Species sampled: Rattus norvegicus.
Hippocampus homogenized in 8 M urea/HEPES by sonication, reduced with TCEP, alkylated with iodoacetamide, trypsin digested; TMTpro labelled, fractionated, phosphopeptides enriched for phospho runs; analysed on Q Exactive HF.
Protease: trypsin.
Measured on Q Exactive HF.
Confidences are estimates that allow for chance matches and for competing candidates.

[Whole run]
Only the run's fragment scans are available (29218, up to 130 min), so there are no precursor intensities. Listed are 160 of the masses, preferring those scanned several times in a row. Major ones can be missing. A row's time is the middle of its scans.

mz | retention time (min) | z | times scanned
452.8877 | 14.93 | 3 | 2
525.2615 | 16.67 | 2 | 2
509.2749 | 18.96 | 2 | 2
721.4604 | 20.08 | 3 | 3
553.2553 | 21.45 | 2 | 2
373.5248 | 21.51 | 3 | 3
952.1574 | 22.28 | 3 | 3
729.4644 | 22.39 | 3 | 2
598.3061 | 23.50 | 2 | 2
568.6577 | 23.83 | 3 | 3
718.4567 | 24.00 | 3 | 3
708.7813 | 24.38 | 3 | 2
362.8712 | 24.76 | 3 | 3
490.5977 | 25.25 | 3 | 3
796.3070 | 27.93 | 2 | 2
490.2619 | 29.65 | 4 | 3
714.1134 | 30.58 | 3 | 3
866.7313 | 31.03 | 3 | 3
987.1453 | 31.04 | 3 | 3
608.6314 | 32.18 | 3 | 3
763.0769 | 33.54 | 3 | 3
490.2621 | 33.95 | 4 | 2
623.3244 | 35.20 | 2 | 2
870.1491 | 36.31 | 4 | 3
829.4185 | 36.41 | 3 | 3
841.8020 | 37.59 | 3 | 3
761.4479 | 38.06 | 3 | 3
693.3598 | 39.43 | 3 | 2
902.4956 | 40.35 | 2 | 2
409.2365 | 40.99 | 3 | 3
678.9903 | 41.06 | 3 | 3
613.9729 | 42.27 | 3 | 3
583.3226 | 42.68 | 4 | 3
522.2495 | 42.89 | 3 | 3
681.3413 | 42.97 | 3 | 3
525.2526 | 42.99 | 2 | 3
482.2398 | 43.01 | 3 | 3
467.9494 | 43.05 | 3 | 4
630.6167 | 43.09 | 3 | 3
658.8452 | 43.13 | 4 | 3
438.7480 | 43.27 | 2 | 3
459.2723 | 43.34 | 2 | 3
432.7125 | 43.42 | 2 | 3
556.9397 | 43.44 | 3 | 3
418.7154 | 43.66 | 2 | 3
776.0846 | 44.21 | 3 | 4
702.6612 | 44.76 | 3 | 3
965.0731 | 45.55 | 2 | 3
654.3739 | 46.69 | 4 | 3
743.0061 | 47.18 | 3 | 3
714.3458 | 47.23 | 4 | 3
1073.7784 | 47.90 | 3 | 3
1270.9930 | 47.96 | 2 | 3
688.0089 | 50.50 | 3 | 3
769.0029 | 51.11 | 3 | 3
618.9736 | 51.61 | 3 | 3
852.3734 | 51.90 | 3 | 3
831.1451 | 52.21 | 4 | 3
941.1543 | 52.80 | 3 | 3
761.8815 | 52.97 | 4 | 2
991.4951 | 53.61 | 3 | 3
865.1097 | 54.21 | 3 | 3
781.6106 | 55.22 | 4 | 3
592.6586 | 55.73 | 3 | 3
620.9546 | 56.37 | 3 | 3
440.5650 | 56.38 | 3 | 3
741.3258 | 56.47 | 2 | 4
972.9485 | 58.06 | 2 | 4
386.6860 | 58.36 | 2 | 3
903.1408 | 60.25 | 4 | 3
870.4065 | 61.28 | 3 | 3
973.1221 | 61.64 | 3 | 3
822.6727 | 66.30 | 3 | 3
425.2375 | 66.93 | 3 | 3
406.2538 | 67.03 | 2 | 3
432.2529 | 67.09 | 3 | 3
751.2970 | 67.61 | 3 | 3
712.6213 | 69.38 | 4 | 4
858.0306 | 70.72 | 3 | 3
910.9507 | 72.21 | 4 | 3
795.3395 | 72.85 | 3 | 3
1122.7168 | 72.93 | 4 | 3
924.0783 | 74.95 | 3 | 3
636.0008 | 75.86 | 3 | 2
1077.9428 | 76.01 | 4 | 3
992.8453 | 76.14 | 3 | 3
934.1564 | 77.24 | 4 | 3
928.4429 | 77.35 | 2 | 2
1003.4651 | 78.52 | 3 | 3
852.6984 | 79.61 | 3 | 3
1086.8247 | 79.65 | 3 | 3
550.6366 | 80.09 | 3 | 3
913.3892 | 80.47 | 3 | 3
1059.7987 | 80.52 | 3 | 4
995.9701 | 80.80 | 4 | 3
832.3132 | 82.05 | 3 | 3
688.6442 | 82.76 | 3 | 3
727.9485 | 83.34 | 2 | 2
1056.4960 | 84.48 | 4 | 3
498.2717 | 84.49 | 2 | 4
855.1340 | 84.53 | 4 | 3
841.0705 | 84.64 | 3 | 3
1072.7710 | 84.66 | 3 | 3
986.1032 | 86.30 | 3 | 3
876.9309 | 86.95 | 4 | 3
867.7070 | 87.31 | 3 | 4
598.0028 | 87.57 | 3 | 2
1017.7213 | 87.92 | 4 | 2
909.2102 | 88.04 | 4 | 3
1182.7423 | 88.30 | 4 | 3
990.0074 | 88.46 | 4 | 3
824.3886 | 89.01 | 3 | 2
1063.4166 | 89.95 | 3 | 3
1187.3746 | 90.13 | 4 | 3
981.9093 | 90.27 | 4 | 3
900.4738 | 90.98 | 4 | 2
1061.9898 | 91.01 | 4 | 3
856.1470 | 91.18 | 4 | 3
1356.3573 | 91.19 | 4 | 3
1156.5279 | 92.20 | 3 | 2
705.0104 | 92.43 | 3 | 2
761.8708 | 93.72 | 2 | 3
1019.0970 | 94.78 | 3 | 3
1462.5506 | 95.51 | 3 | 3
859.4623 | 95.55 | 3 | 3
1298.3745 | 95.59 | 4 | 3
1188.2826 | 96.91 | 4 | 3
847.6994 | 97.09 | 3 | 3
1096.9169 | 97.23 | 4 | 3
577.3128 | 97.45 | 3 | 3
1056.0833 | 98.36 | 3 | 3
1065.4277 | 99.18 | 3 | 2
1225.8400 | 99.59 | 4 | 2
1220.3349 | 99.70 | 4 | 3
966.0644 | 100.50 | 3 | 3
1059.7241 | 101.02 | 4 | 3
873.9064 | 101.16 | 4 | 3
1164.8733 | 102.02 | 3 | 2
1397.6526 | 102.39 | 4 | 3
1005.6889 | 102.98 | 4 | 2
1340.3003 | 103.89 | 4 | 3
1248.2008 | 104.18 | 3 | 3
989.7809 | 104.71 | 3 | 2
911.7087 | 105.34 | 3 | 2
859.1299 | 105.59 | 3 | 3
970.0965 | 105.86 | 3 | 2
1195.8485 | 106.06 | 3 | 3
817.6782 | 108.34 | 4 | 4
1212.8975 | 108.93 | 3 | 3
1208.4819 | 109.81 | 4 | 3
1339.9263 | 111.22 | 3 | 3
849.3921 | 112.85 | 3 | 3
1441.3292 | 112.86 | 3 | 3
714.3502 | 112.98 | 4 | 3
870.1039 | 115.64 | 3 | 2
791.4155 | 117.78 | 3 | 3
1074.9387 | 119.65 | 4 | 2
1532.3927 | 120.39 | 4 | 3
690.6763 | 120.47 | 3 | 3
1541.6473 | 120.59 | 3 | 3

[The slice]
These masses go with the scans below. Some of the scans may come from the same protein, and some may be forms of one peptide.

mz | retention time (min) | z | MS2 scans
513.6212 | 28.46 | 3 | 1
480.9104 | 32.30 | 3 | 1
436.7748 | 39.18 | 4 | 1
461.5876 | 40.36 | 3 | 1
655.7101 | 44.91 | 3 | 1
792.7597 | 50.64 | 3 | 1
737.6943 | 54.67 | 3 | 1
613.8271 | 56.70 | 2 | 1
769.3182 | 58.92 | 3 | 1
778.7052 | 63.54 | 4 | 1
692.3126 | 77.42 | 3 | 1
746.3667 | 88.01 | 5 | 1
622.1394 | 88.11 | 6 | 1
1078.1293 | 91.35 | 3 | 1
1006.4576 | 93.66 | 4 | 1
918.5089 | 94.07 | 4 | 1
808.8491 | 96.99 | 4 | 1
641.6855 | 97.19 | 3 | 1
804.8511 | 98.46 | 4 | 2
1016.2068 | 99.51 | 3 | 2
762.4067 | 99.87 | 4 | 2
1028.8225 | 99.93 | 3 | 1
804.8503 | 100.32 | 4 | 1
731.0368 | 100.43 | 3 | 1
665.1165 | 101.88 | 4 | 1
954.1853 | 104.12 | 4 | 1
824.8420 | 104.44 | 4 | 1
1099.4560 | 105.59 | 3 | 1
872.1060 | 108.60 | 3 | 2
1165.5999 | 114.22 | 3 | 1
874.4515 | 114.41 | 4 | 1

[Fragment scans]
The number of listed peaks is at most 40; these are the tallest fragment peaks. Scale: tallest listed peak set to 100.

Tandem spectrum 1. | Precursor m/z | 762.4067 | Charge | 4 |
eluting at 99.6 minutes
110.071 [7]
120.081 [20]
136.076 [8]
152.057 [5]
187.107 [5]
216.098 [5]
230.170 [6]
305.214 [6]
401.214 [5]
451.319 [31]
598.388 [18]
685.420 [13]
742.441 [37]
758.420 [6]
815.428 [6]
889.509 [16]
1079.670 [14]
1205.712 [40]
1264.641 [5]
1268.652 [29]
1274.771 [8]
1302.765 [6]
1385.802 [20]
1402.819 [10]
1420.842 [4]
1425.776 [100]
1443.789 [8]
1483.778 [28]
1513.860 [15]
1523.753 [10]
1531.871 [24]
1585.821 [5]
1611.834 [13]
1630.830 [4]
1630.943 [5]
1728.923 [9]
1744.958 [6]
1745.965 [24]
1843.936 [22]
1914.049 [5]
What each peak is: 451.319 is y1 | 598.388 is y2 | 685.420 is y3 | 742.441 is y4 | 889.509 is y5 | 1079.670 is b5 | 815.428 is b10++ | 1728.923 is b11 | 1843.936 is b12 | 1205.712 is b7-H3PO4 | 1302.765 is b8-H3PO4 | 1483.778 is b9-H2O | 1531.871 is b10-H3PO4 | 1611.834 is b10-H2O | 1630.943 is b11-H3PO4 | 1745.965 is b12-H3PO4 | 187.107 is int(VS) | 216.098 is int(SQ) | 120.081 is immonium F | 305.214 is tag ion
Putative peptide: (tmtpro)-K(tmtpro)LGGDGS(ph)PTQVDVSQFGSFK(tmtpro)
Match confidence: 98%
From: Microtubule-associated protein 1B (Map1b, P15205)

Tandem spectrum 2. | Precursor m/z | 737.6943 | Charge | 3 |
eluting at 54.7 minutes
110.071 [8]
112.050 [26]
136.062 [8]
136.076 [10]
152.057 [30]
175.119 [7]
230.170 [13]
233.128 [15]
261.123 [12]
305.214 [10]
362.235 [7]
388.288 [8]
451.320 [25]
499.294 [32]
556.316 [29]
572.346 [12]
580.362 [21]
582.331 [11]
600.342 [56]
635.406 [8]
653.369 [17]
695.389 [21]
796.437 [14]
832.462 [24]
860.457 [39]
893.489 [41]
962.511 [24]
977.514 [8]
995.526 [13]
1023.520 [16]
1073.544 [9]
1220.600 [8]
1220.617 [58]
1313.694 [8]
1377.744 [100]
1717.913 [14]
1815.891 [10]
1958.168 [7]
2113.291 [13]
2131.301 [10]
What each peak is: 451.320 is y1 | 580.362 is y2 | 695.389 is y3 | 796.437 is y4 | 893.489 is y5 | 362.235 is b1 | 499.294 is b2 | 600.342 is b3 | 860.457 is b5 | 1023.520 is b6 | 962.511 is y6-H3PO4 | 582.331 is b3-H2O | 1220.600 is b8-H3PO4 | 572.346 is a3 | 832.462 is a5 | 995.526 is a6 | 233.128 is int(PY-CO) | 261.123 is int(PY) | 110.071 is immonium H | 136.076 is immonium Y | 305.214 is tag ion
Putative peptide: (tmtpro)-GHTPYYQS(ph)PTDEK(tmtpro)
Match confidence: 99%
From: Microtubule-associated protein 1B (Map1b, P15205)

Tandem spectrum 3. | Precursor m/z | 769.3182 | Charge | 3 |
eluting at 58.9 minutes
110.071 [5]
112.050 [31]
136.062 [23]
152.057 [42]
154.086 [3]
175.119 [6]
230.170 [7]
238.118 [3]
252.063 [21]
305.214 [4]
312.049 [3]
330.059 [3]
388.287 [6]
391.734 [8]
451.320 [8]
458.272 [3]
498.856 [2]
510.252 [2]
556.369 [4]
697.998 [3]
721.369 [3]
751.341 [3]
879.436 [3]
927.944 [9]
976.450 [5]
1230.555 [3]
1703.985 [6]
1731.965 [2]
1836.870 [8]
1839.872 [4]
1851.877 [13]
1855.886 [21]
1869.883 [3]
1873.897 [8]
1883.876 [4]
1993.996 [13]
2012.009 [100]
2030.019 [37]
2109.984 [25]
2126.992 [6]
What each peak is: 175.119 is y1 | 721.369 is b4 | 458.272 is y4-H3PO4 | 391.734 is y7-H3PO4++ | 976.450 is b7-H3PO4 | 305.214 is tag ion
Putative peptide: (tmtpro)-EEGTGES(ph)AGGS(ph)PARS(ph)LTR
Match confidence: 55%
Also possible: (tmtpro)-EEGTGES(ph)AGGS(ph)PARSLT(ph)R (confidence 25%)
Localization is not certain.
From: Syntaphilin (Snph, B5DF41)

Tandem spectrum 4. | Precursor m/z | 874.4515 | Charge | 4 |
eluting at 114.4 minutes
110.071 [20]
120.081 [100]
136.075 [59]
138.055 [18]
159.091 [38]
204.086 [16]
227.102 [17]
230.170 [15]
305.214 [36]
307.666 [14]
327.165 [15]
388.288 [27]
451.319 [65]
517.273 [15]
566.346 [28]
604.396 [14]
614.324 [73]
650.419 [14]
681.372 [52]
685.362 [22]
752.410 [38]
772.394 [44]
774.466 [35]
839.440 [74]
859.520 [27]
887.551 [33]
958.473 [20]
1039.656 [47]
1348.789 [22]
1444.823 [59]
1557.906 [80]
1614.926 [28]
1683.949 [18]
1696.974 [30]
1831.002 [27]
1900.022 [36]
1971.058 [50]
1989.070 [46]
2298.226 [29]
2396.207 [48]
What each peak is: 451.319 is y1 | 566.346 is y2 | 681.372 is y3 | 752.410 is y4 | 839.440 is y5 | 604.396 is b3 | 1444.823 is b10 | 1557.906 is b11 | 1614.926 is b12 | 1831.002 is b14 | 1989.070 is b16 | 2396.207 is b19 | 1039.656 is b7-H3PO4 | 1683.949 is b13-H2O | 1900.022 is b15-H2O | 1971.058 is b16-H2O | 2298.226 is b19-H3PO4 | 120.081 is immonium F | 136.075 is immonium Y | 305.214 is tag ion
Putative peptide: (tmtpro)-VLSPLRS(ph)PPLIGSESAYEDFLSADDK(tmtpro)
Match confidence: 90%
Also possible: (tmtpro)-VLS(ph)PLRSPPLIGSESAYEDFLSADDK(tmtpro) (confidence 5%)
Localization is not certain.
From: Microtubule-associated protein 1B (Map1b, P15205)

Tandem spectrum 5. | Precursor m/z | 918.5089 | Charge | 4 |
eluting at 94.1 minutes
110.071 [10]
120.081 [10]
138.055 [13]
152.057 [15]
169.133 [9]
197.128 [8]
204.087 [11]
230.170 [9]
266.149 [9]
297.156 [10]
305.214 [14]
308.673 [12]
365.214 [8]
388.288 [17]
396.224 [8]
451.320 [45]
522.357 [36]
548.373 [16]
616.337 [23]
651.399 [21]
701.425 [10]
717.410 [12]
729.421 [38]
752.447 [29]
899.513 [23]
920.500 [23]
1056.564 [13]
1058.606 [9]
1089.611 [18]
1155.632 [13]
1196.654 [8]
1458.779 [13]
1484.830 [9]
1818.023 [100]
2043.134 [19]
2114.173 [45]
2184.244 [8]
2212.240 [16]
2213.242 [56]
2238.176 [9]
What each peak is: 451.320 is y1 | 522.357 is y2 | 651.399 is y3 | 752.447 is y4 | 899.513 is y5 | 1458.779 is y10 | 616.337 is b3 | 308.673 is b3++ | 729.421 is b4 | 365.214 is b4++ | 1056.564 is b7 | 1155.632 is b8 | 1818.023 is b11 | 2043.134 is b13 | 2114.173 is b14 | 2213.242 is b15 | 701.425 is a4 | 169.133 is int(VP-CO) | 197.128 is int(VP) | 297.156 is int(PQA) | 396.224 is int(PQAV) | 110.071 is immonium H | 120.081 is immonium F | 305.214 is tag ion
Putative peptide: (tmtpro)-SSHLPTEVTEK(tmtpro)PQAVPVSFEFTEAK(tmtpro)
Match confidence: 99%
From: Microtubule-associated protein 1B (Map1b, P15205)

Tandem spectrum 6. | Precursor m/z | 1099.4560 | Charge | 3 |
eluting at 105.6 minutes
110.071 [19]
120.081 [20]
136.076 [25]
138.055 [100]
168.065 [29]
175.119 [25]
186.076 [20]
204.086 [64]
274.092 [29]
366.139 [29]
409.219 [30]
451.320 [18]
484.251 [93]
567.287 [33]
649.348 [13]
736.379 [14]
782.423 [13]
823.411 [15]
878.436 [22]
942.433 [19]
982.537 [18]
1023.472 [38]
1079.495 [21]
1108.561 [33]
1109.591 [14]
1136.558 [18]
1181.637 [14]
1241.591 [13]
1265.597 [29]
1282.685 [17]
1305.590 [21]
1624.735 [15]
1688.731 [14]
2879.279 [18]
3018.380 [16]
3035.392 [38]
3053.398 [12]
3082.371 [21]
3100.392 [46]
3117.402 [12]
What each peak is: 175.119 is y1 | 409.219 is y3 | 942.433 is y8 | 1079.495 is y9 | 1305.590 is y11 | 649.348 is b3 | 736.379 is b4 | 823.411 is b5 | 878.436 is y8-CH4SO | 1241.591 is y11-CH4SO | 1688.731 is y15-H3PO4 | 1023.472 is b7-H3PO4 | 1136.558 is b8-H3PO4 | 1265.597 is b9-H3PO4 | 110.071 is immonium H | 120.081 is immonium F
Putative peptide: (tmtpro)-SEQSSMS(ph)IEFGQES(ph)PEHSLAM(ox)DFSR
Match confidence: 98%
From: Microtubule-associated protein 1B (Map1b, P15205)

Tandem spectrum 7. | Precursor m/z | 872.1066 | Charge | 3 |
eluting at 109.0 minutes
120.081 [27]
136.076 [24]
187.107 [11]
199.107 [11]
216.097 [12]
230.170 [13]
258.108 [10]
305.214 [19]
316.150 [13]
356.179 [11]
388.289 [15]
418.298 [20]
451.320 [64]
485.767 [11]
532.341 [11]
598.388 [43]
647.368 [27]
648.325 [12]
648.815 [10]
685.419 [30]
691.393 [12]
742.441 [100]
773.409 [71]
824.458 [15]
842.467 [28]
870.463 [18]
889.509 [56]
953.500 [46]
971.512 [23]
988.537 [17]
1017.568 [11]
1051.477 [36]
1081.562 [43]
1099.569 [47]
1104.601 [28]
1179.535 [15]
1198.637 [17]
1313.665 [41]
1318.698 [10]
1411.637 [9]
Against scan 1, this peptide measures about 432.30 Da lighter. The peaks in common include that scan's y1, y2, y3, y4 and y5. Moved by the same mass: scan 1's b5 to 647.368 (b4 here), b12 to 1411.637 (b11 here).
What each peak is: 451.320 is y1 | 598.388 is y2 | 685.419 is y3 | 742.441 is y4 | 889.509 is y5 | 1017.568 is y6 | 1104.601 is y7 | 1318.698 is y9 | 773.409 is y11++ | 418.298 is b1 | 532.341 is b3 | 647.368 is b4 | 1411.637 is b11 | 870.463 is b7-H3PO4 | 971.512 is b8-H3PO4 | 1051.477 is b8-H2O | 1099.569 is b9-H3PO4 | 1179.535 is b9-H2O | 1198.637 is b10-H3PO4 | 1313.665 is b11-H3PO4 | 187.107 is int(VS) | 199.107 is int(PT) | 216.097 is int(SQ) | 120.081 is immonium F | 305.214 is tag ion
Putative peptide: (tmtpro)-LGGDGS(ph)PTQVDVSQFGSFK(tmtpro)
Match confidence: 99%
From: Microtubule-associated protein 1B (Map1b, P15205)

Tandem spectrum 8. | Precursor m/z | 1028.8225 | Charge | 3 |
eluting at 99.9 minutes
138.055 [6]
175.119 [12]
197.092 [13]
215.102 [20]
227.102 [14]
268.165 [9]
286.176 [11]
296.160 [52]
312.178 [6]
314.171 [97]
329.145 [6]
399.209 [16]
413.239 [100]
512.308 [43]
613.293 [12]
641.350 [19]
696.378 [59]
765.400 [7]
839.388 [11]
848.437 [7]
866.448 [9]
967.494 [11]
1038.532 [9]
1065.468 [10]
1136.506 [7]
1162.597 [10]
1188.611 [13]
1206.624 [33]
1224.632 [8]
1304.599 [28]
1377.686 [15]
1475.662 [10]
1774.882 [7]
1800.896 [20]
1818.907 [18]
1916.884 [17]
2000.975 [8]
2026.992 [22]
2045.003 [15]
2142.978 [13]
What each peak is: 175.119 is y1 | 312.178 is y2 | 399.209 is y3 | 696.378 is y6 | 1065.468 is y9 | 1136.506 is y10 | 1304.599 is y12 | 1475.662 is y14 | 1916.884 is y19 | 2142.978 is y21 | 215.102 is b2 | 314.171 is b3 | 413.239 is b4 | 512.308 is b5 | 641.350 is b6 | 765.400 is y7-H3PO4 | 866.448 is y8-H3PO4 | 967.494 is y9-H3PO4 | 1038.532 is y10-H3PO4 | 1206.624 is y12-H3PO4 | 1377.686 is y14-H3PO4 | 1818.907 is y19-H3PO4 | 2045.003 is y21-H3PO4 | 197.092 is b2-H2O | 296.160 is b3-H2O | 286.176 is a3 | 227.102 is int(EP) | 329.145 is int(PSGS)
Putative peptide: (ac)-ATVVVEATEPEPSGSIGNPAATTS(ph)PSLSHR
Match confidence: 98%
From: Microtubule-associated protein 1B (Map1b, P15205)

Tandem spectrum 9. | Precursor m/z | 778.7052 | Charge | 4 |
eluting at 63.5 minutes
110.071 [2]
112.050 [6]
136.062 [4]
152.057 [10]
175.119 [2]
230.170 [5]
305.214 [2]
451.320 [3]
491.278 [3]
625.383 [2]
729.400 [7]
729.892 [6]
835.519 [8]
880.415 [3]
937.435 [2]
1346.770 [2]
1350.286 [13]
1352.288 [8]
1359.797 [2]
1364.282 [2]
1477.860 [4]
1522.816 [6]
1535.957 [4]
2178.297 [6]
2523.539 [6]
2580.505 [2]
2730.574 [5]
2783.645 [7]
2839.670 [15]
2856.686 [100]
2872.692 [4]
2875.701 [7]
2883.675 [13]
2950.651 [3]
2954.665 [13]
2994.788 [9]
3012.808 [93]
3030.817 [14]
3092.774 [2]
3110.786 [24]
What each peak is: 451.320 is y1 | 625.383 is y3 | 835.519 is y5 | 491.278 is b2 | 2523.539 is y15-H3PO4 | 1359.797 is y16-H2O++ | 1477.860 is b8-H3PO4 | 305.214 is tag ion
Putative peptide: (tmtpro)-ADSRES(ph)LK(tmtpro)PATK(tmtpro)PLSSK(tmtpro)
Match confidence: 45%
Also possible: (tmtpro)-ADS(ph)RESLK(tmtpro)PATK(tmtpro)PLSSK(tmtpro) (confidence 40%); (tmtpro)-ADSRESLK(tmtpro)PAT(ph)K(tmtpro)PLSSK(tmtpro) (confidence 5%)
Localization is not certain.
From: Microtubule-associated protein 1B (Map1b, P15205)

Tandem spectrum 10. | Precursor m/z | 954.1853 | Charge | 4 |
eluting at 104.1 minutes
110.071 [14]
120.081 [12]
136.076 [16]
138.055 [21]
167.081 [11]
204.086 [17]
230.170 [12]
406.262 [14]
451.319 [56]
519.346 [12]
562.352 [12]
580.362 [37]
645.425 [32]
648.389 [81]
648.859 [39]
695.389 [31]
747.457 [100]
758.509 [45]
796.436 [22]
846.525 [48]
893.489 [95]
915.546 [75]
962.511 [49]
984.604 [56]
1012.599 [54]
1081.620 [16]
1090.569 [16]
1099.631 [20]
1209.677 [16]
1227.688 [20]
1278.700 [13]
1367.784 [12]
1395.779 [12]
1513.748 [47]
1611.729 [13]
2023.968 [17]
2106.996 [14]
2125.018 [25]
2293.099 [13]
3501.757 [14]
Relative to scan 2, this peptide measures about 1602.65 Da heavier. Shared peaks include scan 2's y1, y2, y3, y4 and y5.
What each peak is: 451.319 is y1 | 580.362 is y2 | 695.389 is y3 | 796.436 is y4 | 893.489 is y5 | 1611.729 is y10 | 406.262 is b1 | 519.346 is b2 | 648.389 is b3 | 747.457 is b4 | 846.525 is b5 | 562.352 is y2-H2O | 962.511 is y6-H3PO4 | 1090.569 is y7-H3PO4 | 1513.748 is y10-H3PO4 | 2023.968 is y16-H3PO4 | 2125.018 is y17-H3PO4 | 915.546 is b6-H3PO4 | 1012.599 is b7-H3PO4 | 110.071 is immonium H | 136.076 is immonium Y
Putative peptide: (tmtpro)-TLEVVS(ph)PS(ph)QSVTGSAGHTPYYQS(ph)PTDEK(tmtpro)
Match confidence: 95%
From: Microtubule-associated protein 1B (Map1b, P15205)

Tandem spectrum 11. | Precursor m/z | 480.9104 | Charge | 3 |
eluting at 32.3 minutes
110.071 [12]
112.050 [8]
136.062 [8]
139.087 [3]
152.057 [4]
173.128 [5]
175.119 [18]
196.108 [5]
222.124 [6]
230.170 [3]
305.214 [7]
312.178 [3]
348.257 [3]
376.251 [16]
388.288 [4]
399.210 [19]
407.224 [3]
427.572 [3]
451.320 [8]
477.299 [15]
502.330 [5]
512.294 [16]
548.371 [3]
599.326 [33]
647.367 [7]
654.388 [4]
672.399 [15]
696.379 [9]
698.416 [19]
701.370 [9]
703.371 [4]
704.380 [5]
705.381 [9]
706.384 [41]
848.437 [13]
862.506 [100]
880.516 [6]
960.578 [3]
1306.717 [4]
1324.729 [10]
Compared with scan 8, this peptide measures about 1643.74 Da lighter. Shared peaks include scan 8's y1, y2, y3 and y6.
What each peak is: 175.119 is y1 | 312.178 is y2 | 399.210 is y3 | 512.294 is y4 | 599.326 is y5 | 696.379 is y6 | 376.251 is b1 | 477.299 is b2 | 647.367 is b4-H3PO4 | 348.257 is a1 | 110.071 is immonium H | 305.214 is tag ion
Putative peptide: (tmtpro)-ATTS(ph)PSLSHR
Match confidence: 85%
Also possible: (tmtpro)-ATT(ph)SPSLSHR (confidence 15%)
Localization is not certain.
From: Microtubule-associated protein 1B (Map1b, P15205)

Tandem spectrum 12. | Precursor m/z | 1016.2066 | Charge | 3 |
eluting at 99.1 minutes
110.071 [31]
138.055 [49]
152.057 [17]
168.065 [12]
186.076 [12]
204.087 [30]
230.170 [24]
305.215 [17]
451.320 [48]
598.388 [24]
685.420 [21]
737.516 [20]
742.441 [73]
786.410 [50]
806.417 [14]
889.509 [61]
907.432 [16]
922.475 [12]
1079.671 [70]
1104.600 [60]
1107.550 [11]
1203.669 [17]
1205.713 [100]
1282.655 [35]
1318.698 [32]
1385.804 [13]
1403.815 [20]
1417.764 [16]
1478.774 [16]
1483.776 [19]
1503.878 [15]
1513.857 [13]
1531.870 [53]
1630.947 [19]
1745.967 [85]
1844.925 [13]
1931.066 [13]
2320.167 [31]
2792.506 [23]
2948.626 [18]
The same neutral mass as scan 1, at another charge and at about the same time. The peaks in common include that scan's b5, y1, y2, y3, y4 and y5.
What each peak is: 451.320 is y1 | 598.388 is y2 | 685.420 is y3 | 742.441 is y4 | 889.509 is y5 | 1104.600 is y7 | 1203.669 is y8 | 1318.698 is y9 | 1417.764 is y10 | 737.516 is b1 | 1079.671 is b5 | 922.475 is b12++ | 1205.713 is b7-H3PO4 | 1403.815 is b9-H3PO4 | 1483.776 is b9-H2O | 1531.870 is b10-H3PO4 | 806.417 is b10-H2O++ | 1630.947 is b11-H3PO4 | 1745.967 is b12-H3PO4 | 305.215 is tag ion
Putative peptide: (tmtpro)-K(tmtpro)LGGDGS(ph)PTQVDVSQFGSFK(tmtpro)
Match confidence: 98%
From: Microtubule-associated protein 1B (Map1b, P15205)

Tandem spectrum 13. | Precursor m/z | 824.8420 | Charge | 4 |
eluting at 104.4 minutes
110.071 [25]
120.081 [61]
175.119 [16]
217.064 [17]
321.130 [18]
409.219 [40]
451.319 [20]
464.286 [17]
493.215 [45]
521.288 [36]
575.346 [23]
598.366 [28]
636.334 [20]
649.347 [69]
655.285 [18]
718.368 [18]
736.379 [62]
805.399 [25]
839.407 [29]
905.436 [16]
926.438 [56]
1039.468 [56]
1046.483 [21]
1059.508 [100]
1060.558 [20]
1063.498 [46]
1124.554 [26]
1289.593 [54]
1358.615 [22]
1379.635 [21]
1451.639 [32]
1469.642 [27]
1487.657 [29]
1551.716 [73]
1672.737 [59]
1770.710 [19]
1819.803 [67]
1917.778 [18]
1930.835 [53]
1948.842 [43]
The same neutral mass as scan 6, in a different charge state. A modification may sit on another residue here, which would move the fragments between the two sites. Recurring here: that scan's b3, b4, y1 and y3.
What each peak is: 175.119 is y1 | 409.219 is y3 | 655.285 is y5 | 839.407 is y7 | 926.438 is y8 | 1063.498 is y9 | 1289.593 is y11 | 1770.710 is y15 | 1917.778 is y16 | 521.288 is b2 | 649.347 is b3 | 736.379 is b4 | 1358.615 is y12-H3PO4 | 1487.657 is y13-H3PO4 | 1672.737 is y15-H3PO4 | 1819.803 is y16-H3PO4 | 1948.842 is y17-H3PO4 | 718.368 is b4-H2O | 805.399 is b5-H3PO4 | 1039.468 is b7-H3PO4 | 110.071 is immonium H | 120.081 is immonium F
Putative peptide: (tmtpro)-SEQSS(ph)M(ox)SIEFGQES(ph)PEHSLAMDFSR
Match confidence: 70%
Also possible: (tmtpro)-SEQSSM(ox)S(ph)IEFGQES(ph)PEHSLAMDFSR (confidence 25%)
Localization is not certain.
From: Microtubule-associated protein 1B (Map1b, P15205)

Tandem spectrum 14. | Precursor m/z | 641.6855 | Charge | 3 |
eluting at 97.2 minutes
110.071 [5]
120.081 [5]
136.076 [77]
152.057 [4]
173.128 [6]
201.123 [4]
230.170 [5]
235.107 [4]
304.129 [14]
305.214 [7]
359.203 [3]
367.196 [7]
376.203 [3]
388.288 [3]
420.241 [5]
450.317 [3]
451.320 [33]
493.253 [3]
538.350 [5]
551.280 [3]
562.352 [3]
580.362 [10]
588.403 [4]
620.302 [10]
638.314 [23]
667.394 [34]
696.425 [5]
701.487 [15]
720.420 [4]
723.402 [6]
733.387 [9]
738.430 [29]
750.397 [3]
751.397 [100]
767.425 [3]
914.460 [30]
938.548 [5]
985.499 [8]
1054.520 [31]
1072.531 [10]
What each peak is: 451.320 is y1 | 580.362 is y2 | 667.394 is y3 | 738.430 is y4 | 938.548 is y6 | 420.241 is b1 | 551.280 is b2 | 638.314 is b3 | 751.397 is b4 | 914.460 is b5 | 985.499 is b6 | 1072.531 is b7 | 562.352 is y2-H2O | 720.420 is y4-H2O | 620.302 is b3-H2O | 733.387 is b4-H2O | 1054.520 is b7-H2O | 723.402 is a4 | 173.128 is int(SL-CO) | 201.123 is int(SL) | 235.107 is int(YA) | 136.076 is immonium Y | 305.214 is tag ion
Putative peptide: (tmtpro)-DMSLYASLASEK(tmtpro)
Match confidence: 99%
From: Microtubule-associated protein 1B (Map1b, P15205)

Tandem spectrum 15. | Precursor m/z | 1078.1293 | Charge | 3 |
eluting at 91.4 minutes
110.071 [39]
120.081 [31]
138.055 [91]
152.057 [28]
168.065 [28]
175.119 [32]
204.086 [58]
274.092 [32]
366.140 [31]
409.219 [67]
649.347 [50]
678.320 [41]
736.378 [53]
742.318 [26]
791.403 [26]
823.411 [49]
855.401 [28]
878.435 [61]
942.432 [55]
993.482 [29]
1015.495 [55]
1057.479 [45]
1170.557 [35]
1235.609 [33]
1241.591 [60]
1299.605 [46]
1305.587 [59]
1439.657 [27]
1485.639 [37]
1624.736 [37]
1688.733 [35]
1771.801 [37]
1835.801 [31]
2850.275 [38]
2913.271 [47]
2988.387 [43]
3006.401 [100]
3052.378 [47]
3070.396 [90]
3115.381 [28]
Compared with scan 6, this peptide measures about 63.98 Da lighter. The peaks in common include that scan's b3, b4, b5, y1, y3, y8 and y11.
What each peak is: 175.119 is y1 | 409.219 is y3 | 742.318 is y6 | 855.401 is y7 | 942.432 is y8 | 1305.587 is y11 | 649.347 is b3 | 736.378 is b4 | 823.411 is b5 | 1057.479 is b7 | 1170.557 is b8 | 1299.605 is b9 | 678.320 is y6-CH4SO | 791.403 is y7-CH4SO | 878.435 is y8-CH4SO | 1015.495 is y9-CH4SO | 1241.591 is y11-CH4SO | 1688.733 is y15-H3PO4 | 1835.801 is y16-H3PO4 | 993.482 is b7-CH4SO | 1235.609 is b9-CH4SO | 110.071 is immonium H | 120.081 is immonium F
Putative peptide: (tmtpro)-SEQSSM(ox)SIEFGQES(ph)PEHSLAM(ox)DFSR
Match confidence: 99%
From: Microtubule-associated protein 1B (Map1b, P15205)

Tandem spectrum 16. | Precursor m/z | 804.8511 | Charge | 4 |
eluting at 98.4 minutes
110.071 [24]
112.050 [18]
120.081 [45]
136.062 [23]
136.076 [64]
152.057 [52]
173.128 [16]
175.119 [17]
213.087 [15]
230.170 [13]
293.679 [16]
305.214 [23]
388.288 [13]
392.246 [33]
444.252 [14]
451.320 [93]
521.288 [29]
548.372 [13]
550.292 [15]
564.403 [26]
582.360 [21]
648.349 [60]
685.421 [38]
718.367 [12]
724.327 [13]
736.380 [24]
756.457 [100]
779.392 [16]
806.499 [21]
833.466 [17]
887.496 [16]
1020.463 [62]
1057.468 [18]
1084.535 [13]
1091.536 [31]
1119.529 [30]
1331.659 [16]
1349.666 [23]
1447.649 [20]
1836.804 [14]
What each peak is: 175.119 is y1 | 392.246 is b1 | 521.288 is b2 | 736.380 is b4 | 1057.468 is b7 | 718.367 is b4-H2O | 110.071 is immonium H | 120.081 is immonium F | 305.214 is tag ion
Putative peptide: (tmtpro)-SEQSSM(ox)SIEFGQESPEHS(ph)LAMDFSR
Match confidence: 15%
Also possible: (tmtpro)-SEQSSM(ox)SIEFGQES(ph)PEHSLAMDFSR (confidence 15%); (tmtpro)-SEQSSM(ox)SIEFGQESPEHSLAMDFS(ph)R (confidence 15%); (tmtpro)-SEQSSMSIEFGQES(ph)PEHSLAM(ox)DFSR (confidence 10%)
Localization is not certain.
From: Microtubule-associated protein 1B (Map1b, P15205), if the peptide is right

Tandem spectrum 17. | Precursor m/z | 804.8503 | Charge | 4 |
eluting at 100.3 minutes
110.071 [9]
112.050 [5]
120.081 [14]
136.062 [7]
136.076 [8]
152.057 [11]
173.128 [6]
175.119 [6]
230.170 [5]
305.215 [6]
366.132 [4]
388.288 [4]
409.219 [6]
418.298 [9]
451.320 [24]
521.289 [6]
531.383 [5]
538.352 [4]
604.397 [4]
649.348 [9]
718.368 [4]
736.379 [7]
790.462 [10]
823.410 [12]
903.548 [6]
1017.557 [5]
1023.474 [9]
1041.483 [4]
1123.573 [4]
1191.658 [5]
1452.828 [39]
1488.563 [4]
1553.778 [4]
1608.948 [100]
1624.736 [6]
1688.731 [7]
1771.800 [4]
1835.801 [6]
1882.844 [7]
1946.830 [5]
Compared with scan 15, this peptide measures about 15.99 Da lighter. Shared peaks include scan 15's b3, b4, b5, y1 and y3. Moved by the same mass: that scan's b7 to 1041.483.
What each peak is: 175.119 is y1 | 409.219 is y3 | 521.289 is b2 | 649.348 is b3 | 736.379 is b4 | 823.410 is b5 | 1041.483 is b7 | 1688.731 is y15-H3PO4 | 1835.801 is y16-H3PO4 | 718.368 is b4-H2O | 1023.474 is b7-H2O | 110.071 is immonium H | 120.081 is immonium F | 305.215 is tag ion
Putative peptide: (tmtpro)-SEQSSMSIEFGQES(ph)PEHSLAM(ox)DFSR
Match confidence: 60%
Also possible: (tmtpro)-SEQSSMSIEFGQESPEHS(ph)LAM(ox)DFSR (confidence 25%)
Localization is not certain.
From: Microtubule-associated protein 1B (Map1b, P15205)

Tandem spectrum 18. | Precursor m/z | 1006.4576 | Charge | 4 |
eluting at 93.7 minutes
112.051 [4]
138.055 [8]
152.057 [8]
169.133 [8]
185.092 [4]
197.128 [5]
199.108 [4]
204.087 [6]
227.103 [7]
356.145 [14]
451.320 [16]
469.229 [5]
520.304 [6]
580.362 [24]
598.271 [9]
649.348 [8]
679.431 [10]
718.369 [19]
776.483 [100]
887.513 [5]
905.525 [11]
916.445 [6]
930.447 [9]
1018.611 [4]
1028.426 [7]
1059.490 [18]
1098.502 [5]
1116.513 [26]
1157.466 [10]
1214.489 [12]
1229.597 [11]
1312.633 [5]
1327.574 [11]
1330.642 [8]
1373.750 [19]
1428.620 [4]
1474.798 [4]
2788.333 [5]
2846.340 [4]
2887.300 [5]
What each peak is: 451.320 is y1 | 580.362 is y2 | 679.431 is y3 | 776.483 is y4 | 905.525 is y5 | 1018.611 is y6 | 1373.750 is y9 | 1474.798 is y10 | 520.304 is b3 | 649.348 is b4 | 1028.426 is b7 | 1157.466 is b8 | 1214.489 is b9 | 1327.574 is b10 | 1428.620 is b11 | 887.513 is y5-H2O | 718.369 is b5-H3PO4 | 930.447 is b7-H3PO4 | 1059.490 is b8-H3PO4 | 1116.513 is b9-H3PO4 | 1229.597 is b10-H3PO4 | 1330.642 is b11-H3PO4 | 169.133 is int(PV-CO) | 197.128 is int(PV) | 199.108 is int(TP) | 227.103 is int(PE) | 356.145 is int(PEE) | 469.229 is int(PEEL) | 598.271 is int(PEELE)
Putative peptide: (tmtpro)-GSAES(ph)PDEGITTTEGEGEC(cam)EQTPEELEPVEK(tmtpro)
Match confidence: 99%
From: Microtubule-associated protein 1B (Map1b, P15205)

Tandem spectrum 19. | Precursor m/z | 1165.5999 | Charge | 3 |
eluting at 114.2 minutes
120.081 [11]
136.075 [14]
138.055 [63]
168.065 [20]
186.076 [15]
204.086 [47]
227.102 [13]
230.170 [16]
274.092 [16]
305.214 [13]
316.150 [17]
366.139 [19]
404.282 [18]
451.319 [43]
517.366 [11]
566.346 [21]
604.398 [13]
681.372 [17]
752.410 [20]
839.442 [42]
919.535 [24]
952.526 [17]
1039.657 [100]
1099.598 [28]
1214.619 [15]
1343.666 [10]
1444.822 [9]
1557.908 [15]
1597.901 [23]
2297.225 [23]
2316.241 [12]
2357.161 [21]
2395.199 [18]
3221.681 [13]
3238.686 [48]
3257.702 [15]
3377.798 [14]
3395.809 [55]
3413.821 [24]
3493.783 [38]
Same neutral mass as scan 4, at another charge and at about the same time. Recurring here: that scan's b3, b10, b11, y1, y2, y3, y4 and y5.
What each peak is: 451.319 is y1 | 566.346 is y2 | 681.372 is y3 | 752.410 is y4 | 839.442 is y5 | 952.526 is y6 | 1099.598 is y7 | 1214.619 is y8 | 1343.666 is y9 | 404.282 is b1 | 517.366 is b2 | 604.398 is b3 | 1444.822 is b10 | 1557.908 is b11 | 1039.657 is b7-H3PO4 | 1597.901 is b12-NH3 | 120.081 is immonium F | 136.075 is immonium Y | 305.214 is tag ion
Putative peptide: (tmtpro)-VLSPLRS(ph)PPLIGSESAYEDFLSADDK(tmtpro)
Match confidence: 98%
From: Microtubule-associated protein 1B (Map1b, P15205)

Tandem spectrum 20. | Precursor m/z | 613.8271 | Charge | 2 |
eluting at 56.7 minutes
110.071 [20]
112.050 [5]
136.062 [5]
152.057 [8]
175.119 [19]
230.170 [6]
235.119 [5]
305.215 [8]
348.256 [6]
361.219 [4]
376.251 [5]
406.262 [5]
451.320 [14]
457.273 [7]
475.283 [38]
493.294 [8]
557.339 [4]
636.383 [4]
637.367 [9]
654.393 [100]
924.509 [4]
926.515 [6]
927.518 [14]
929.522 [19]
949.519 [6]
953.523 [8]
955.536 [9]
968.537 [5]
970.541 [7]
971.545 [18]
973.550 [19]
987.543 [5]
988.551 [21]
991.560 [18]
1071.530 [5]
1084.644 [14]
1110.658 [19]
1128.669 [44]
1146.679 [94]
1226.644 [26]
What each peak is: 175.119 is y1 | 361.219 is y3 | 557.339 is y5 | 654.393 is y6 | 406.262 is b1 | 636.383 is y6-H2O | 637.367 is y6-NH3 | 475.283 is b2-H3PO4 | 1226.644 is precursor | 305.215 is tag ion
Putative peptide: (tmtpro)-TS(ph)PPVSVR
Match confidence: 99%
From: Syntaphilin (Snph, B5DF41)

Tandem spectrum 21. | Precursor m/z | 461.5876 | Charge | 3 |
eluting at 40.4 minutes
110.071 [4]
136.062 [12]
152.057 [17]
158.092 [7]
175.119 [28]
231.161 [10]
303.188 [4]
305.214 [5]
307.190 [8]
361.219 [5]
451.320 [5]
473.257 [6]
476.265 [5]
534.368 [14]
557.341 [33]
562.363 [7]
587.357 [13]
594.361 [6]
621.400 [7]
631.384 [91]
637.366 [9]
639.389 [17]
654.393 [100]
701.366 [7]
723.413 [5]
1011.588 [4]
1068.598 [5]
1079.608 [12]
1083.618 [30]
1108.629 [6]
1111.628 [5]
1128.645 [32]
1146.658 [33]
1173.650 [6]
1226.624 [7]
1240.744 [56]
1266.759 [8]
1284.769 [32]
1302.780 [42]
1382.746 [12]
Against scan 20, this peptide measures about 156.10 Da heavier. Recurring here: scan 20's y1, y3, y5 and y6. Shifted by that mass: scan 20's b1 to 562.363 (b2 here).
What each peak is: 175.119 is y1 | 361.219 is y3 | 557.341 is y5 | 654.393 is y6 | 231.161 is b1++ | 562.363 is b2 | 158.092 is y1-NH3 | 637.366 is y6-NH3 | 723.413 is y7-H3PO4 | 631.384 is b3-H3PO4 | 1011.588 is b7-H3PO4 | 534.368 is a2 | 701.366 is a3 | 1382.746 is precursor | 305.214 is tag ion
Putative peptide: (tmtpro)-RTS(ph)PPVSVR
Match confidence: 99%
From: Syntaphilin (Snph, B5DF41)

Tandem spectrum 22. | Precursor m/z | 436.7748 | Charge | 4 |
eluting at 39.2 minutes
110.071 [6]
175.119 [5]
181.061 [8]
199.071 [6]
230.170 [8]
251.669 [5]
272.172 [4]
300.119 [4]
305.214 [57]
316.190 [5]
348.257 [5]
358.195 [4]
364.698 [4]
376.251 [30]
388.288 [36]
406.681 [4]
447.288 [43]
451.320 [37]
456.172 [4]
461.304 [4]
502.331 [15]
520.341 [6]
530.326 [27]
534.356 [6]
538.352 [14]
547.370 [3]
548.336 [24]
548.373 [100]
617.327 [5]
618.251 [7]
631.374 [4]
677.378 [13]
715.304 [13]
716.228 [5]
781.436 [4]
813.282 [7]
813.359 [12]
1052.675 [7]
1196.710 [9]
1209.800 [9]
What each peak is: 451.320 is y1 | 548.373 is y2 | 534.356 is y4++ | 376.251 is b1 | 447.288 is b2 | 548.336 is b3 | 677.378 is b4 | 1196.710 is b6 | 530.326 is b3-H2O | 348.257 is a1 | 520.341 is a3 | 305.214 is tag ion
Putative peptide: (tmtpro)-AATESK(tmtpro)PK(tmtpro)
Match confidence: 99%
From: Microtubule-associated protein 1B (Map1b, P15205)

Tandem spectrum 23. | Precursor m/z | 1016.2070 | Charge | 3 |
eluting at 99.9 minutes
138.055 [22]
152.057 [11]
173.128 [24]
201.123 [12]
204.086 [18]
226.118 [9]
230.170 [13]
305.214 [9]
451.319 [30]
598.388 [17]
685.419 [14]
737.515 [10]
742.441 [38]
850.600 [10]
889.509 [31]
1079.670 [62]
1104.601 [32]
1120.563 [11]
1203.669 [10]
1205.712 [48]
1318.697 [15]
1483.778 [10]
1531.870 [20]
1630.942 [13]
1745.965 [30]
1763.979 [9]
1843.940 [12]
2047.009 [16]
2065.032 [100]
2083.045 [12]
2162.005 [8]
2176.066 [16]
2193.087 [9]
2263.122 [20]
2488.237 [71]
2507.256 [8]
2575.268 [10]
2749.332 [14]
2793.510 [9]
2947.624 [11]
The same precursor as scan 12. Recurring here: scan 12's y1, y2, y3, y4, y5, y7, y8 and y9.
What each peak is: 451.319 is y1 | 598.388 is y2 | 685.419 is y3 | 742.441 is y4 | 889.509 is y5 | 1104.601 is y7 | 1203.669 is y8 | 1318.697 is y9 | 737.515 is b1 | 850.600 is b2 | 1079.670 is b5 | 1843.940 is b12 | 1205.712 is b7-H3PO4 | 1483.778 is b9-H2O | 1531.870 is b10-H3PO4 | 1630.942 is b11-H3PO4 | 1745.965 is b12-H3PO4 | 305.214 is tag ion
Putative peptide: (tmtpro)-K(tmtpro)LGGDGS(ph)PTQVDVSQFGSFK(tmtpro)
Match confidence: 95%
From: Microtubule-associated protein 1B (Map1b, P15205)

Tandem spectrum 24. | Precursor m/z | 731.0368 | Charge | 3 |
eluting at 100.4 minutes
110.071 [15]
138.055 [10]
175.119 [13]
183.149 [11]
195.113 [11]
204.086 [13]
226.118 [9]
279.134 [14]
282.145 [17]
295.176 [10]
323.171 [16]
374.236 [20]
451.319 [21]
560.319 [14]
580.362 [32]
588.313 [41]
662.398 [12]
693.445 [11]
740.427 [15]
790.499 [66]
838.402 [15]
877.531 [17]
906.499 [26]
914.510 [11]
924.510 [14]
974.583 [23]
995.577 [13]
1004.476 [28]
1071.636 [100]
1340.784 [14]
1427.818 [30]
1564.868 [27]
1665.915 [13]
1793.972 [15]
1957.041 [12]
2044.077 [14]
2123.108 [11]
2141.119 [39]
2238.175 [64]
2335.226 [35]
What each peak is: 451.319 is y1 | 580.362 is y2 | 693.445 is y3 | 790.499 is y4 | 877.531 is y5 | 974.583 is y6 | 1071.636 is y7 | 838.402 is b5-H3PO4 | 282.145 is int(PSP)
Putative peptide: (tmtpro)-S(ph)PSLS(ph)PSPPSPIEK(tmtpro)
Match confidence: 75%
Also possible: (tmtpro)-S(ph)PS(ph)LSPSPPSPIEK(tmtpro) (confidence 10%); (tmtpro)-SPS(ph)LS(ph)PSPPSPIEK(tmtpro) (confidence 5%)
Localization is not certain.
From: Microtubule-associated protein 1B (Map1b, P15205)

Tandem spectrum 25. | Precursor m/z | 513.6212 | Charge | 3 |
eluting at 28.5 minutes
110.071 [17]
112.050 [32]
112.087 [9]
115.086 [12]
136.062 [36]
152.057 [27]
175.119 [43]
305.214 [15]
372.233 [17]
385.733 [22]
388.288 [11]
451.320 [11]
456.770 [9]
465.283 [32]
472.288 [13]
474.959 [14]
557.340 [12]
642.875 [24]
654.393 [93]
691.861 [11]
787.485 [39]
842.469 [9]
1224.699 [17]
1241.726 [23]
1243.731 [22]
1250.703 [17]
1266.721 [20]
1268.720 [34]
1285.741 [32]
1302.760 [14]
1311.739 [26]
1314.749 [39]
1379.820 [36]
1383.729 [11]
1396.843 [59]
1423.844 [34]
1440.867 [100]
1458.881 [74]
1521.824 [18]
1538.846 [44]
Relative to scan 21, the neutral mass is about 156.10 Da heavier. Recurring here: scan 21's y1, y5 and y6.
What each peak is: 175.119 is y1 | 557.340 is y5 | 654.393 is y6 | 787.485 is b4-H3PO4 | 1538.846 is precursor | 112.087 is immonium R-NH3 | 305.214 is tag ion
Putative peptide: (tmtpro)-RRTS(ph)PPVSVR
Match confidence: 85%
From: Syntaphilin (Snph, B5DF41)

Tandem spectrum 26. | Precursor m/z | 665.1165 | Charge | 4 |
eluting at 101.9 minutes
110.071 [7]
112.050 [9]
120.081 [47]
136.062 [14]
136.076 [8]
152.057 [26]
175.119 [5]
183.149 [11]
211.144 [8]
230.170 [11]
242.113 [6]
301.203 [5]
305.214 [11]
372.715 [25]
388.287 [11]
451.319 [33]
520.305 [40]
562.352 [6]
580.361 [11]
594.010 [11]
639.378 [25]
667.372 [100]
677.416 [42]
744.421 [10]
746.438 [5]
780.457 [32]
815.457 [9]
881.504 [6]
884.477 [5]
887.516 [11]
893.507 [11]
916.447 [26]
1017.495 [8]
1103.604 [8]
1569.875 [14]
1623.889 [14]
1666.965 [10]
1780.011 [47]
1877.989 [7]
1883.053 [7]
What each peak is: 451.319 is y1 | 580.361 is y2 | 677.416 is y3 | 1877.989 is y10 | 520.305 is b3 | 667.372 is b4 | 780.457 is b5 | 1666.965 is b10 | 562.352 is y2-H2O | 746.438 is y4-H3PO4 | 893.507 is y5-H3PO4 | 1569.875 is y8-H3PO4 | 1780.011 is y10-H3PO4 | 1883.053 is b12-H3PO4 | 639.378 is a4 | 183.149 is int(IP-CO) | 211.144 is int(IP) | 887.516 is int(PIK(tmtpro)ED) | 120.081 is immonium F | 305.214 is tag ion
Putative peptide: (tmtpro)-SAGFIPIK(tmtpro)EDFS(ph)PEK(tmtpro)
Match confidence: 99%
From: Microtubule-associated protein 1B (Map1b, P15205)

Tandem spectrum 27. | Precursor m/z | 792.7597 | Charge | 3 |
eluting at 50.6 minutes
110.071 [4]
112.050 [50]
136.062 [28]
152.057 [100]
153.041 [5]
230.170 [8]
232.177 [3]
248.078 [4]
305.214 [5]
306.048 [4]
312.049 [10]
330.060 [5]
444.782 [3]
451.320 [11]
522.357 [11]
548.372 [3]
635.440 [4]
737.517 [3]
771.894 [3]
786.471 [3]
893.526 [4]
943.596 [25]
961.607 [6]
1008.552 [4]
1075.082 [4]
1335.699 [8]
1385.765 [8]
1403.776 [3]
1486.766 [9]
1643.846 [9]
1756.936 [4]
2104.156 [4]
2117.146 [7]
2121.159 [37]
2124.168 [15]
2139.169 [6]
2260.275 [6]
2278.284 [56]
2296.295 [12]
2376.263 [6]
What each peak is: 451.320 is y1 | 522.357 is y2 | 635.440 is y3 | 893.526 is y5 | 1008.552 is y6 | 1335.699 is y9 | 737.517 is b1 | 943.596 is b3-H3PO4 | 1385.765 is b7-H3PO4 | 1643.846 is b9-H3PO4 | 1756.936 is b10-H3PO4 | 2376.263 is precursor | 110.071 is immonium H | 305.214 is tag ion
Putative peptide: (tmtpro)-K(tmtpro)HS(ph)PTEDEEIAK(tmtpro)
Match confidence: 90%
Also possible: (tmtpro)-K(tmtpro)HSPT(ph)EDEEIAK(tmtpro) (confidence 10%)
Localization is not certain.
From: Microtubule-associated protein 1B (Map1b, P15205)

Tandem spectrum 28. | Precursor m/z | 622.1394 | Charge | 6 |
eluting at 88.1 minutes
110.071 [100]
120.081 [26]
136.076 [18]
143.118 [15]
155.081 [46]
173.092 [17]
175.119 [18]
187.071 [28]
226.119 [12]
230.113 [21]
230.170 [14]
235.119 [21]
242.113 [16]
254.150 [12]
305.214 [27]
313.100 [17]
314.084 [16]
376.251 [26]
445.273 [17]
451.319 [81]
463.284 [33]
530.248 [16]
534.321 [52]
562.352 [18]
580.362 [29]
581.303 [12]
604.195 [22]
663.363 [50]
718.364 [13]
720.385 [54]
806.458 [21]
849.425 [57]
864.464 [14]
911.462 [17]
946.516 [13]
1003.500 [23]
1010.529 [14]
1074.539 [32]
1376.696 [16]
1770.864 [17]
What each peak is: 451.319 is y1 | 580.362 is y2 | 806.458 is y4 | 376.251 is b1 | 463.284 is b2 | 534.321 is b3 | 663.363 is b4 | 720.385 is b5 | 849.425 is b6 | 562.352 is y2-H2O | 946.516 is y6-H3PO4 | 1770.864 is y13-H3PO4 | 445.273 is b2-H2O | 1003.500 is b8-H2O | 1074.539 is b9-H2O | 155.081 is int(PG) | 173.092 is int(AT) | 187.071 is int(EG) | 230.113 is int(TQ) | 242.113 is int(SPG) | 254.150 is int(PGV) | 110.071 is immonium H | 305.214 is tag ion
Putative peptide: (tmtpro)-ASAEGEATAVVSPGVTQAVVEEHC(cam)AS(ph)PEEK(tmtpro)
Match confidence: 85%
From: Microtubule-associated protein 1B (Map1b, P15205)

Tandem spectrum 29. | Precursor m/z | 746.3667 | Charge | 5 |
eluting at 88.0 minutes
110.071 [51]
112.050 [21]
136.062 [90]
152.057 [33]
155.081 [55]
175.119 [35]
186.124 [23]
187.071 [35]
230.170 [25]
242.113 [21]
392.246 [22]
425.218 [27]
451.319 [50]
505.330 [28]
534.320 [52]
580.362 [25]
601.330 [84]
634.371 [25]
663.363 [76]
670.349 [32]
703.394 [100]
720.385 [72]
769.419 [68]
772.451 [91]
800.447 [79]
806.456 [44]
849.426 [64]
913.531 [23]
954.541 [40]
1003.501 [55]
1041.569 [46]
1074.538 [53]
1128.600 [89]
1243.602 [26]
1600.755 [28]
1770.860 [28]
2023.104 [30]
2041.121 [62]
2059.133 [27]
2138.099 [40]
The same neutral mass as scan 28, at another charge and at about the same time. The peaks in common include that scan's b3, b4, b5, b6, y1, y2 and y4.
What each peak is: 451.319 is y1 | 580.362 is y2 | 806.456 is y4 | 534.320 is b3 | 663.363 is b4 | 720.385 is b5 | 849.426 is b6 | 1243.602 is y8-H3PO4 | 1600.755 is y11-H3PO4 | 1770.860 is y13-H3PO4 | 1003.501 is b8-H2O | 1074.538 is b9-H2O | 242.113 is int(SPG) | 110.071 is immonium H
Putative peptide: (tmtpro)-ASAEGEATAVVSPGVTQAVVEEHC(cam)AS(ph)PEEK(tmtpro)
Match confidence: 90%
From: Microtubule-associated protein 1B (Map1b, P15205)

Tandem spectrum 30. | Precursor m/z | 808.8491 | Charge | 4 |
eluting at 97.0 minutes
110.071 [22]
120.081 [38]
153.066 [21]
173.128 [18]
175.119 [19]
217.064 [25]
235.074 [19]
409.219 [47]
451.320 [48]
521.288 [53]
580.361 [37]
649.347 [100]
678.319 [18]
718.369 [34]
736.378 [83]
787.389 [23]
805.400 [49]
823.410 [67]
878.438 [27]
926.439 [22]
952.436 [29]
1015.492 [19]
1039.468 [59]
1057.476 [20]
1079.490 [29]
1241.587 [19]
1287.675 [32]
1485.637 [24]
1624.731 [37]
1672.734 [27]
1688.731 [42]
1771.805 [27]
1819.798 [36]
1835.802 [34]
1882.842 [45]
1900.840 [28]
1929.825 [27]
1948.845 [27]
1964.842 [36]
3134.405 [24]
The same neutral mass as scan 15, at another charge, but 6 min later. The peaks in common include that scan's b3, b4, b5, b7, y1 and y3.
What each peak is: 175.119 is y1 | 409.219 is y3 | 1079.490 is y9 | 521.288 is b2 | 649.347 is b3 | 736.378 is b4 | 823.410 is b5 | 1057.476 is b7 | 678.319 is y6-CH4SO | 878.438 is y8-CH4SO | 1015.492 is y9-CH4SO | 1241.587 is y11-CH4SO | 1688.731 is y15-H3PO4 | 1835.802 is y16-H3PO4 | 1964.842 is y17-H3PO4 | 718.369 is b4-H2O | 805.400 is b5-H2O | 952.436 is b6-H2O | 1039.468 is b7-H2O | 217.064 is int(SM(ox)-H2O) | 235.074 is int(SM(ox)) | 110.071 is immonium H | 120.081 is immonium F
Putative peptide: (tmtpro)-SEQSSM(ox)SIEFGQES(ph)PEHSLAM(ox)DFSR
Match confidence: 85%
From: Microtubule-associated protein 1B (Map1b, P15205)

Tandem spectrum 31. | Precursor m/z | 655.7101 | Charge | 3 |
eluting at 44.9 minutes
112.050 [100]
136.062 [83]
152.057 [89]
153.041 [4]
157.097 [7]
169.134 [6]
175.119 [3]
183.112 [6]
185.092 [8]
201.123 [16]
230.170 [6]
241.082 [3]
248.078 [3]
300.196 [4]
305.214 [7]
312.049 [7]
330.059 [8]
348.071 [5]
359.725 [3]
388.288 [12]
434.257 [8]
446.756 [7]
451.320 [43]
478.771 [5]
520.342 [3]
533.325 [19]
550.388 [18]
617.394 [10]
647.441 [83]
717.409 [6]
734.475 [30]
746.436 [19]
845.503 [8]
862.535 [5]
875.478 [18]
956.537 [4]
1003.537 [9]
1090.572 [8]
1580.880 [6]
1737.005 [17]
What each peak is: 451.320 is y1 | 550.388 is y2 | 647.441 is y3 | 734.475 is y4 | 862.535 is y5 | 1737.005 is y10 | 845.503 is b5 | 956.537 is b6-H2O | 478.771 is b6-H2O++ | 201.123 is a2 | 617.394 is int(PSK(tmtpro)) | 746.436 is int(PSK(tmtpro)E) | 875.478 is int(PSK(tmtpro)EE) | 1003.537 is int(PSK(tmtpro)EEQ) | 305.214 is tag ion
Putative peptide: EVPSK(tmtpro)EEQSPVK(tmtpro)
Match confidence: 99%
From: Microtubule-associated protein 1B (Map1b, P15205)

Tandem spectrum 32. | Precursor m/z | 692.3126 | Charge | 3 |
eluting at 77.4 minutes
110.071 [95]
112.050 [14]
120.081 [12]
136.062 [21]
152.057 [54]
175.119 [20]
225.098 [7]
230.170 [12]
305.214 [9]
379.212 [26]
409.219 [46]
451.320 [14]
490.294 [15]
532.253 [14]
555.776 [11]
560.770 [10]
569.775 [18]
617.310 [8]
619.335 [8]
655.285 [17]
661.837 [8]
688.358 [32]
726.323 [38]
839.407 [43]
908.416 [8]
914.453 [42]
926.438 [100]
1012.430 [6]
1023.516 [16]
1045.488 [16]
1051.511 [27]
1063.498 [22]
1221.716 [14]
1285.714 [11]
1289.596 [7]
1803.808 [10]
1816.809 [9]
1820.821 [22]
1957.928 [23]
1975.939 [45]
What each peak is: 175.119 is y1 | 409.219 is y3 | 655.285 is y5 | 726.323 is y6 | 839.407 is y7 | 926.438 is y8 | 1063.498 is y9 | 532.253 is y9++ | 1289.596 is y11 | 490.294 is b2 | 619.335 is b3 | 1012.430 is b6 | 1045.488 is y9-H2O | 688.358 is b4-H3PO4 | 914.453 is b6-H3PO4 | 1051.511 is b7-H3PO4 | 569.775 is b8-H3PO4++ | 661.837 is b10-H3PO4++ | 225.098 is int(HS) | 110.071 is immonium H | 120.081 is immonium F | 305.214 is tag ion
Putative peptide: (tmtpro)-GQES(ph)PEHSLAMDFSR
Match confidence: 99%
From: Microtubule-associated protein 1B (Map1b, P15205)

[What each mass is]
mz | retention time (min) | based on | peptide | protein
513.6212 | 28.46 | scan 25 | (tmtpro)-RRTS(ph)PPVSVR | Snph
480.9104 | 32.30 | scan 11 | (tmtpro)-ATTS(ph)PSLSHR (site uncertain) | Map1b
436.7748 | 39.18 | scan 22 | (tmtpro)-AATESK(tmtpro)PK(tmtpro) | Map1b
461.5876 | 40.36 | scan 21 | (tmtpro)-RTS(ph)PPVSVR | Snph
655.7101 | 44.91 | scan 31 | EVPSK(tmtpro)EEQSPVK(tmtpro) | Map1b
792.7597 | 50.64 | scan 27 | (tmtpro)-K(tmtpro)HS(ph)PTEDEEIAK(tmtpro) (site uncertain) | Map1b
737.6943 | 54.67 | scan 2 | (tmtpro)-GHTPYYQS(ph)PTDEK(tmtpro) | Map1b
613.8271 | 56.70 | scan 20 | (tmtpro)-TS(ph)PPVSVR | Snph
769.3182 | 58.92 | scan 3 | (tmtpro)-EEGTGES(ph)AGGS(ph)PARS(ph)LTR (site uncertain) | Snph
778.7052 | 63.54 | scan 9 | (tmtpro)-ADSRES(ph)LK(tmtpro)PATK(tmtpro)PLSSK(tmtpro) (site uncertain) | Map1b
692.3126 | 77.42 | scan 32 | (tmtpro)-GQES(ph)PEHSLAMDFSR | Map1b
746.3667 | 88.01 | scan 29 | (tmtpro)-ASAEGEATAVVSPGVTQAVVEEHC(cam)AS(ph)PEEK(tmtpro) | Map1b
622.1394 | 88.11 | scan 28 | (tmtpro)-ASAEGEATAVVSPGVTQAVVEEHC(cam)AS(ph)PEEK(tmtpro) | Map1b
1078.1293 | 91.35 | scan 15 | (tmtpro)-SEQSSM(ox)SIEFGQES(ph)PEHSLAM(ox)DFSR | Map1b
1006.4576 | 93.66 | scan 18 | (tmtpro)-GSAES(ph)PDEGITTTEGEGEC(cam)EQTPEELEPVEK(tmtpro) | Map1b
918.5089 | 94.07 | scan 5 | (tmtpro)-SSHLPTEVTEK(tmtpro)PQAVPVSFEFTEAK(tmtpro) | Map1b
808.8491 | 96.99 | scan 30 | (tmtpro)-SEQSSM(ox)SIEFGQES(ph)PEHSLAM(ox)DFSR | Map1b
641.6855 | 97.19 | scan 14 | (tmtpro)-DMSLYASLASEK(tmtpro) | Map1b
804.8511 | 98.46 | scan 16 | (tmtpro)-SEQSSM(ox)SIEFGQESPEHS(ph)LAMDFSR (only a guess) | Map1b, if the peptide is right
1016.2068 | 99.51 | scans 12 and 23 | (tmtpro)-K(tmtpro)LGGDGS(ph)PTQVDVSQFGSFK(tmtpro) | Map1b
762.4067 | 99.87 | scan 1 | (tmtpro)-K(tmtpro)LGGDGS(ph)PTQVDVSQFGSFK(tmtpro) | Map1b
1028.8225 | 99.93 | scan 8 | (ac)-ATVVVEATEPEPSGSIGNPAATTS(ph)PSLSHR | Map1b
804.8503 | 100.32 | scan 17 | (tmtpro)-SEQSSMSIEFGQES(ph)PEHSLAM(ox)DFSR (site uncertain) | Map1b
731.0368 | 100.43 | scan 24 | (tmtpro)-S(ph)PSLS(ph)PSPPSPIEK(tmtpro) (site uncertain) | Map1b
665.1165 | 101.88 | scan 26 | (tmtpro)-SAGFIPIK(tmtpro)EDFS(ph)PEK(tmtpro) | Map1b
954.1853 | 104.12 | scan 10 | (tmtpro)-TLEVVS(ph)PS(ph)QSVTGSAGHTPYYQS(ph)PTDEK(tmtpro) | Map1b
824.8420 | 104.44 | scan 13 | (tmtpro)-SEQSS(ph)M(ox)SIEFGQES(ph)PEHSLAMDFSR (site uncertain) | Map1b
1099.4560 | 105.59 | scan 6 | (tmtpro)-SEQSSMS(ph)IEFGQES(ph)PEHSLAM(ox)DFSR | Map1b
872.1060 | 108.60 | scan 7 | (tmtpro)-LGGDGS(ph)PTQVDVSQFGSFK(tmtpro) | Map1b
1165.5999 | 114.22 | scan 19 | (tmtpro)-VLSPLRS(ph)PPLIGSESAYEDFLSADDK(tmtpro) | Map1b
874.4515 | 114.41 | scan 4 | (tmtpro)-VLSPLRS(ph)PPLIGSESAYEDFLSADDK(tmtpro) (site uncertain) | Map1b

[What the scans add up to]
- Scans 1, 2, 4, 5, 6, 7, 8, 9, 10, 11, 12, 13, 14, 15, 17, 18, 19, 22, 23, 24, 26, 27, 28, 29, 30, 31 and 32: 19 peptides of Microtubule-associated protein 1B (Map1b, P15205). These scans cover residues 2-31, 539-555, 606-617, 624-631, 880-910, 961-972, 1248-1261, 1280-1362, 1387-1412, 1454-1468, 1488-1507, 1633-1657 and 1751-1762 of its 2461 residues. Scan 16 may belong here too.
- Scans 3, 20, 21 and 25: 4 peptides of Syntaphilin (Snph, B5DF41). These scans cover residues 17-26 and 194-211 of its 504 residues.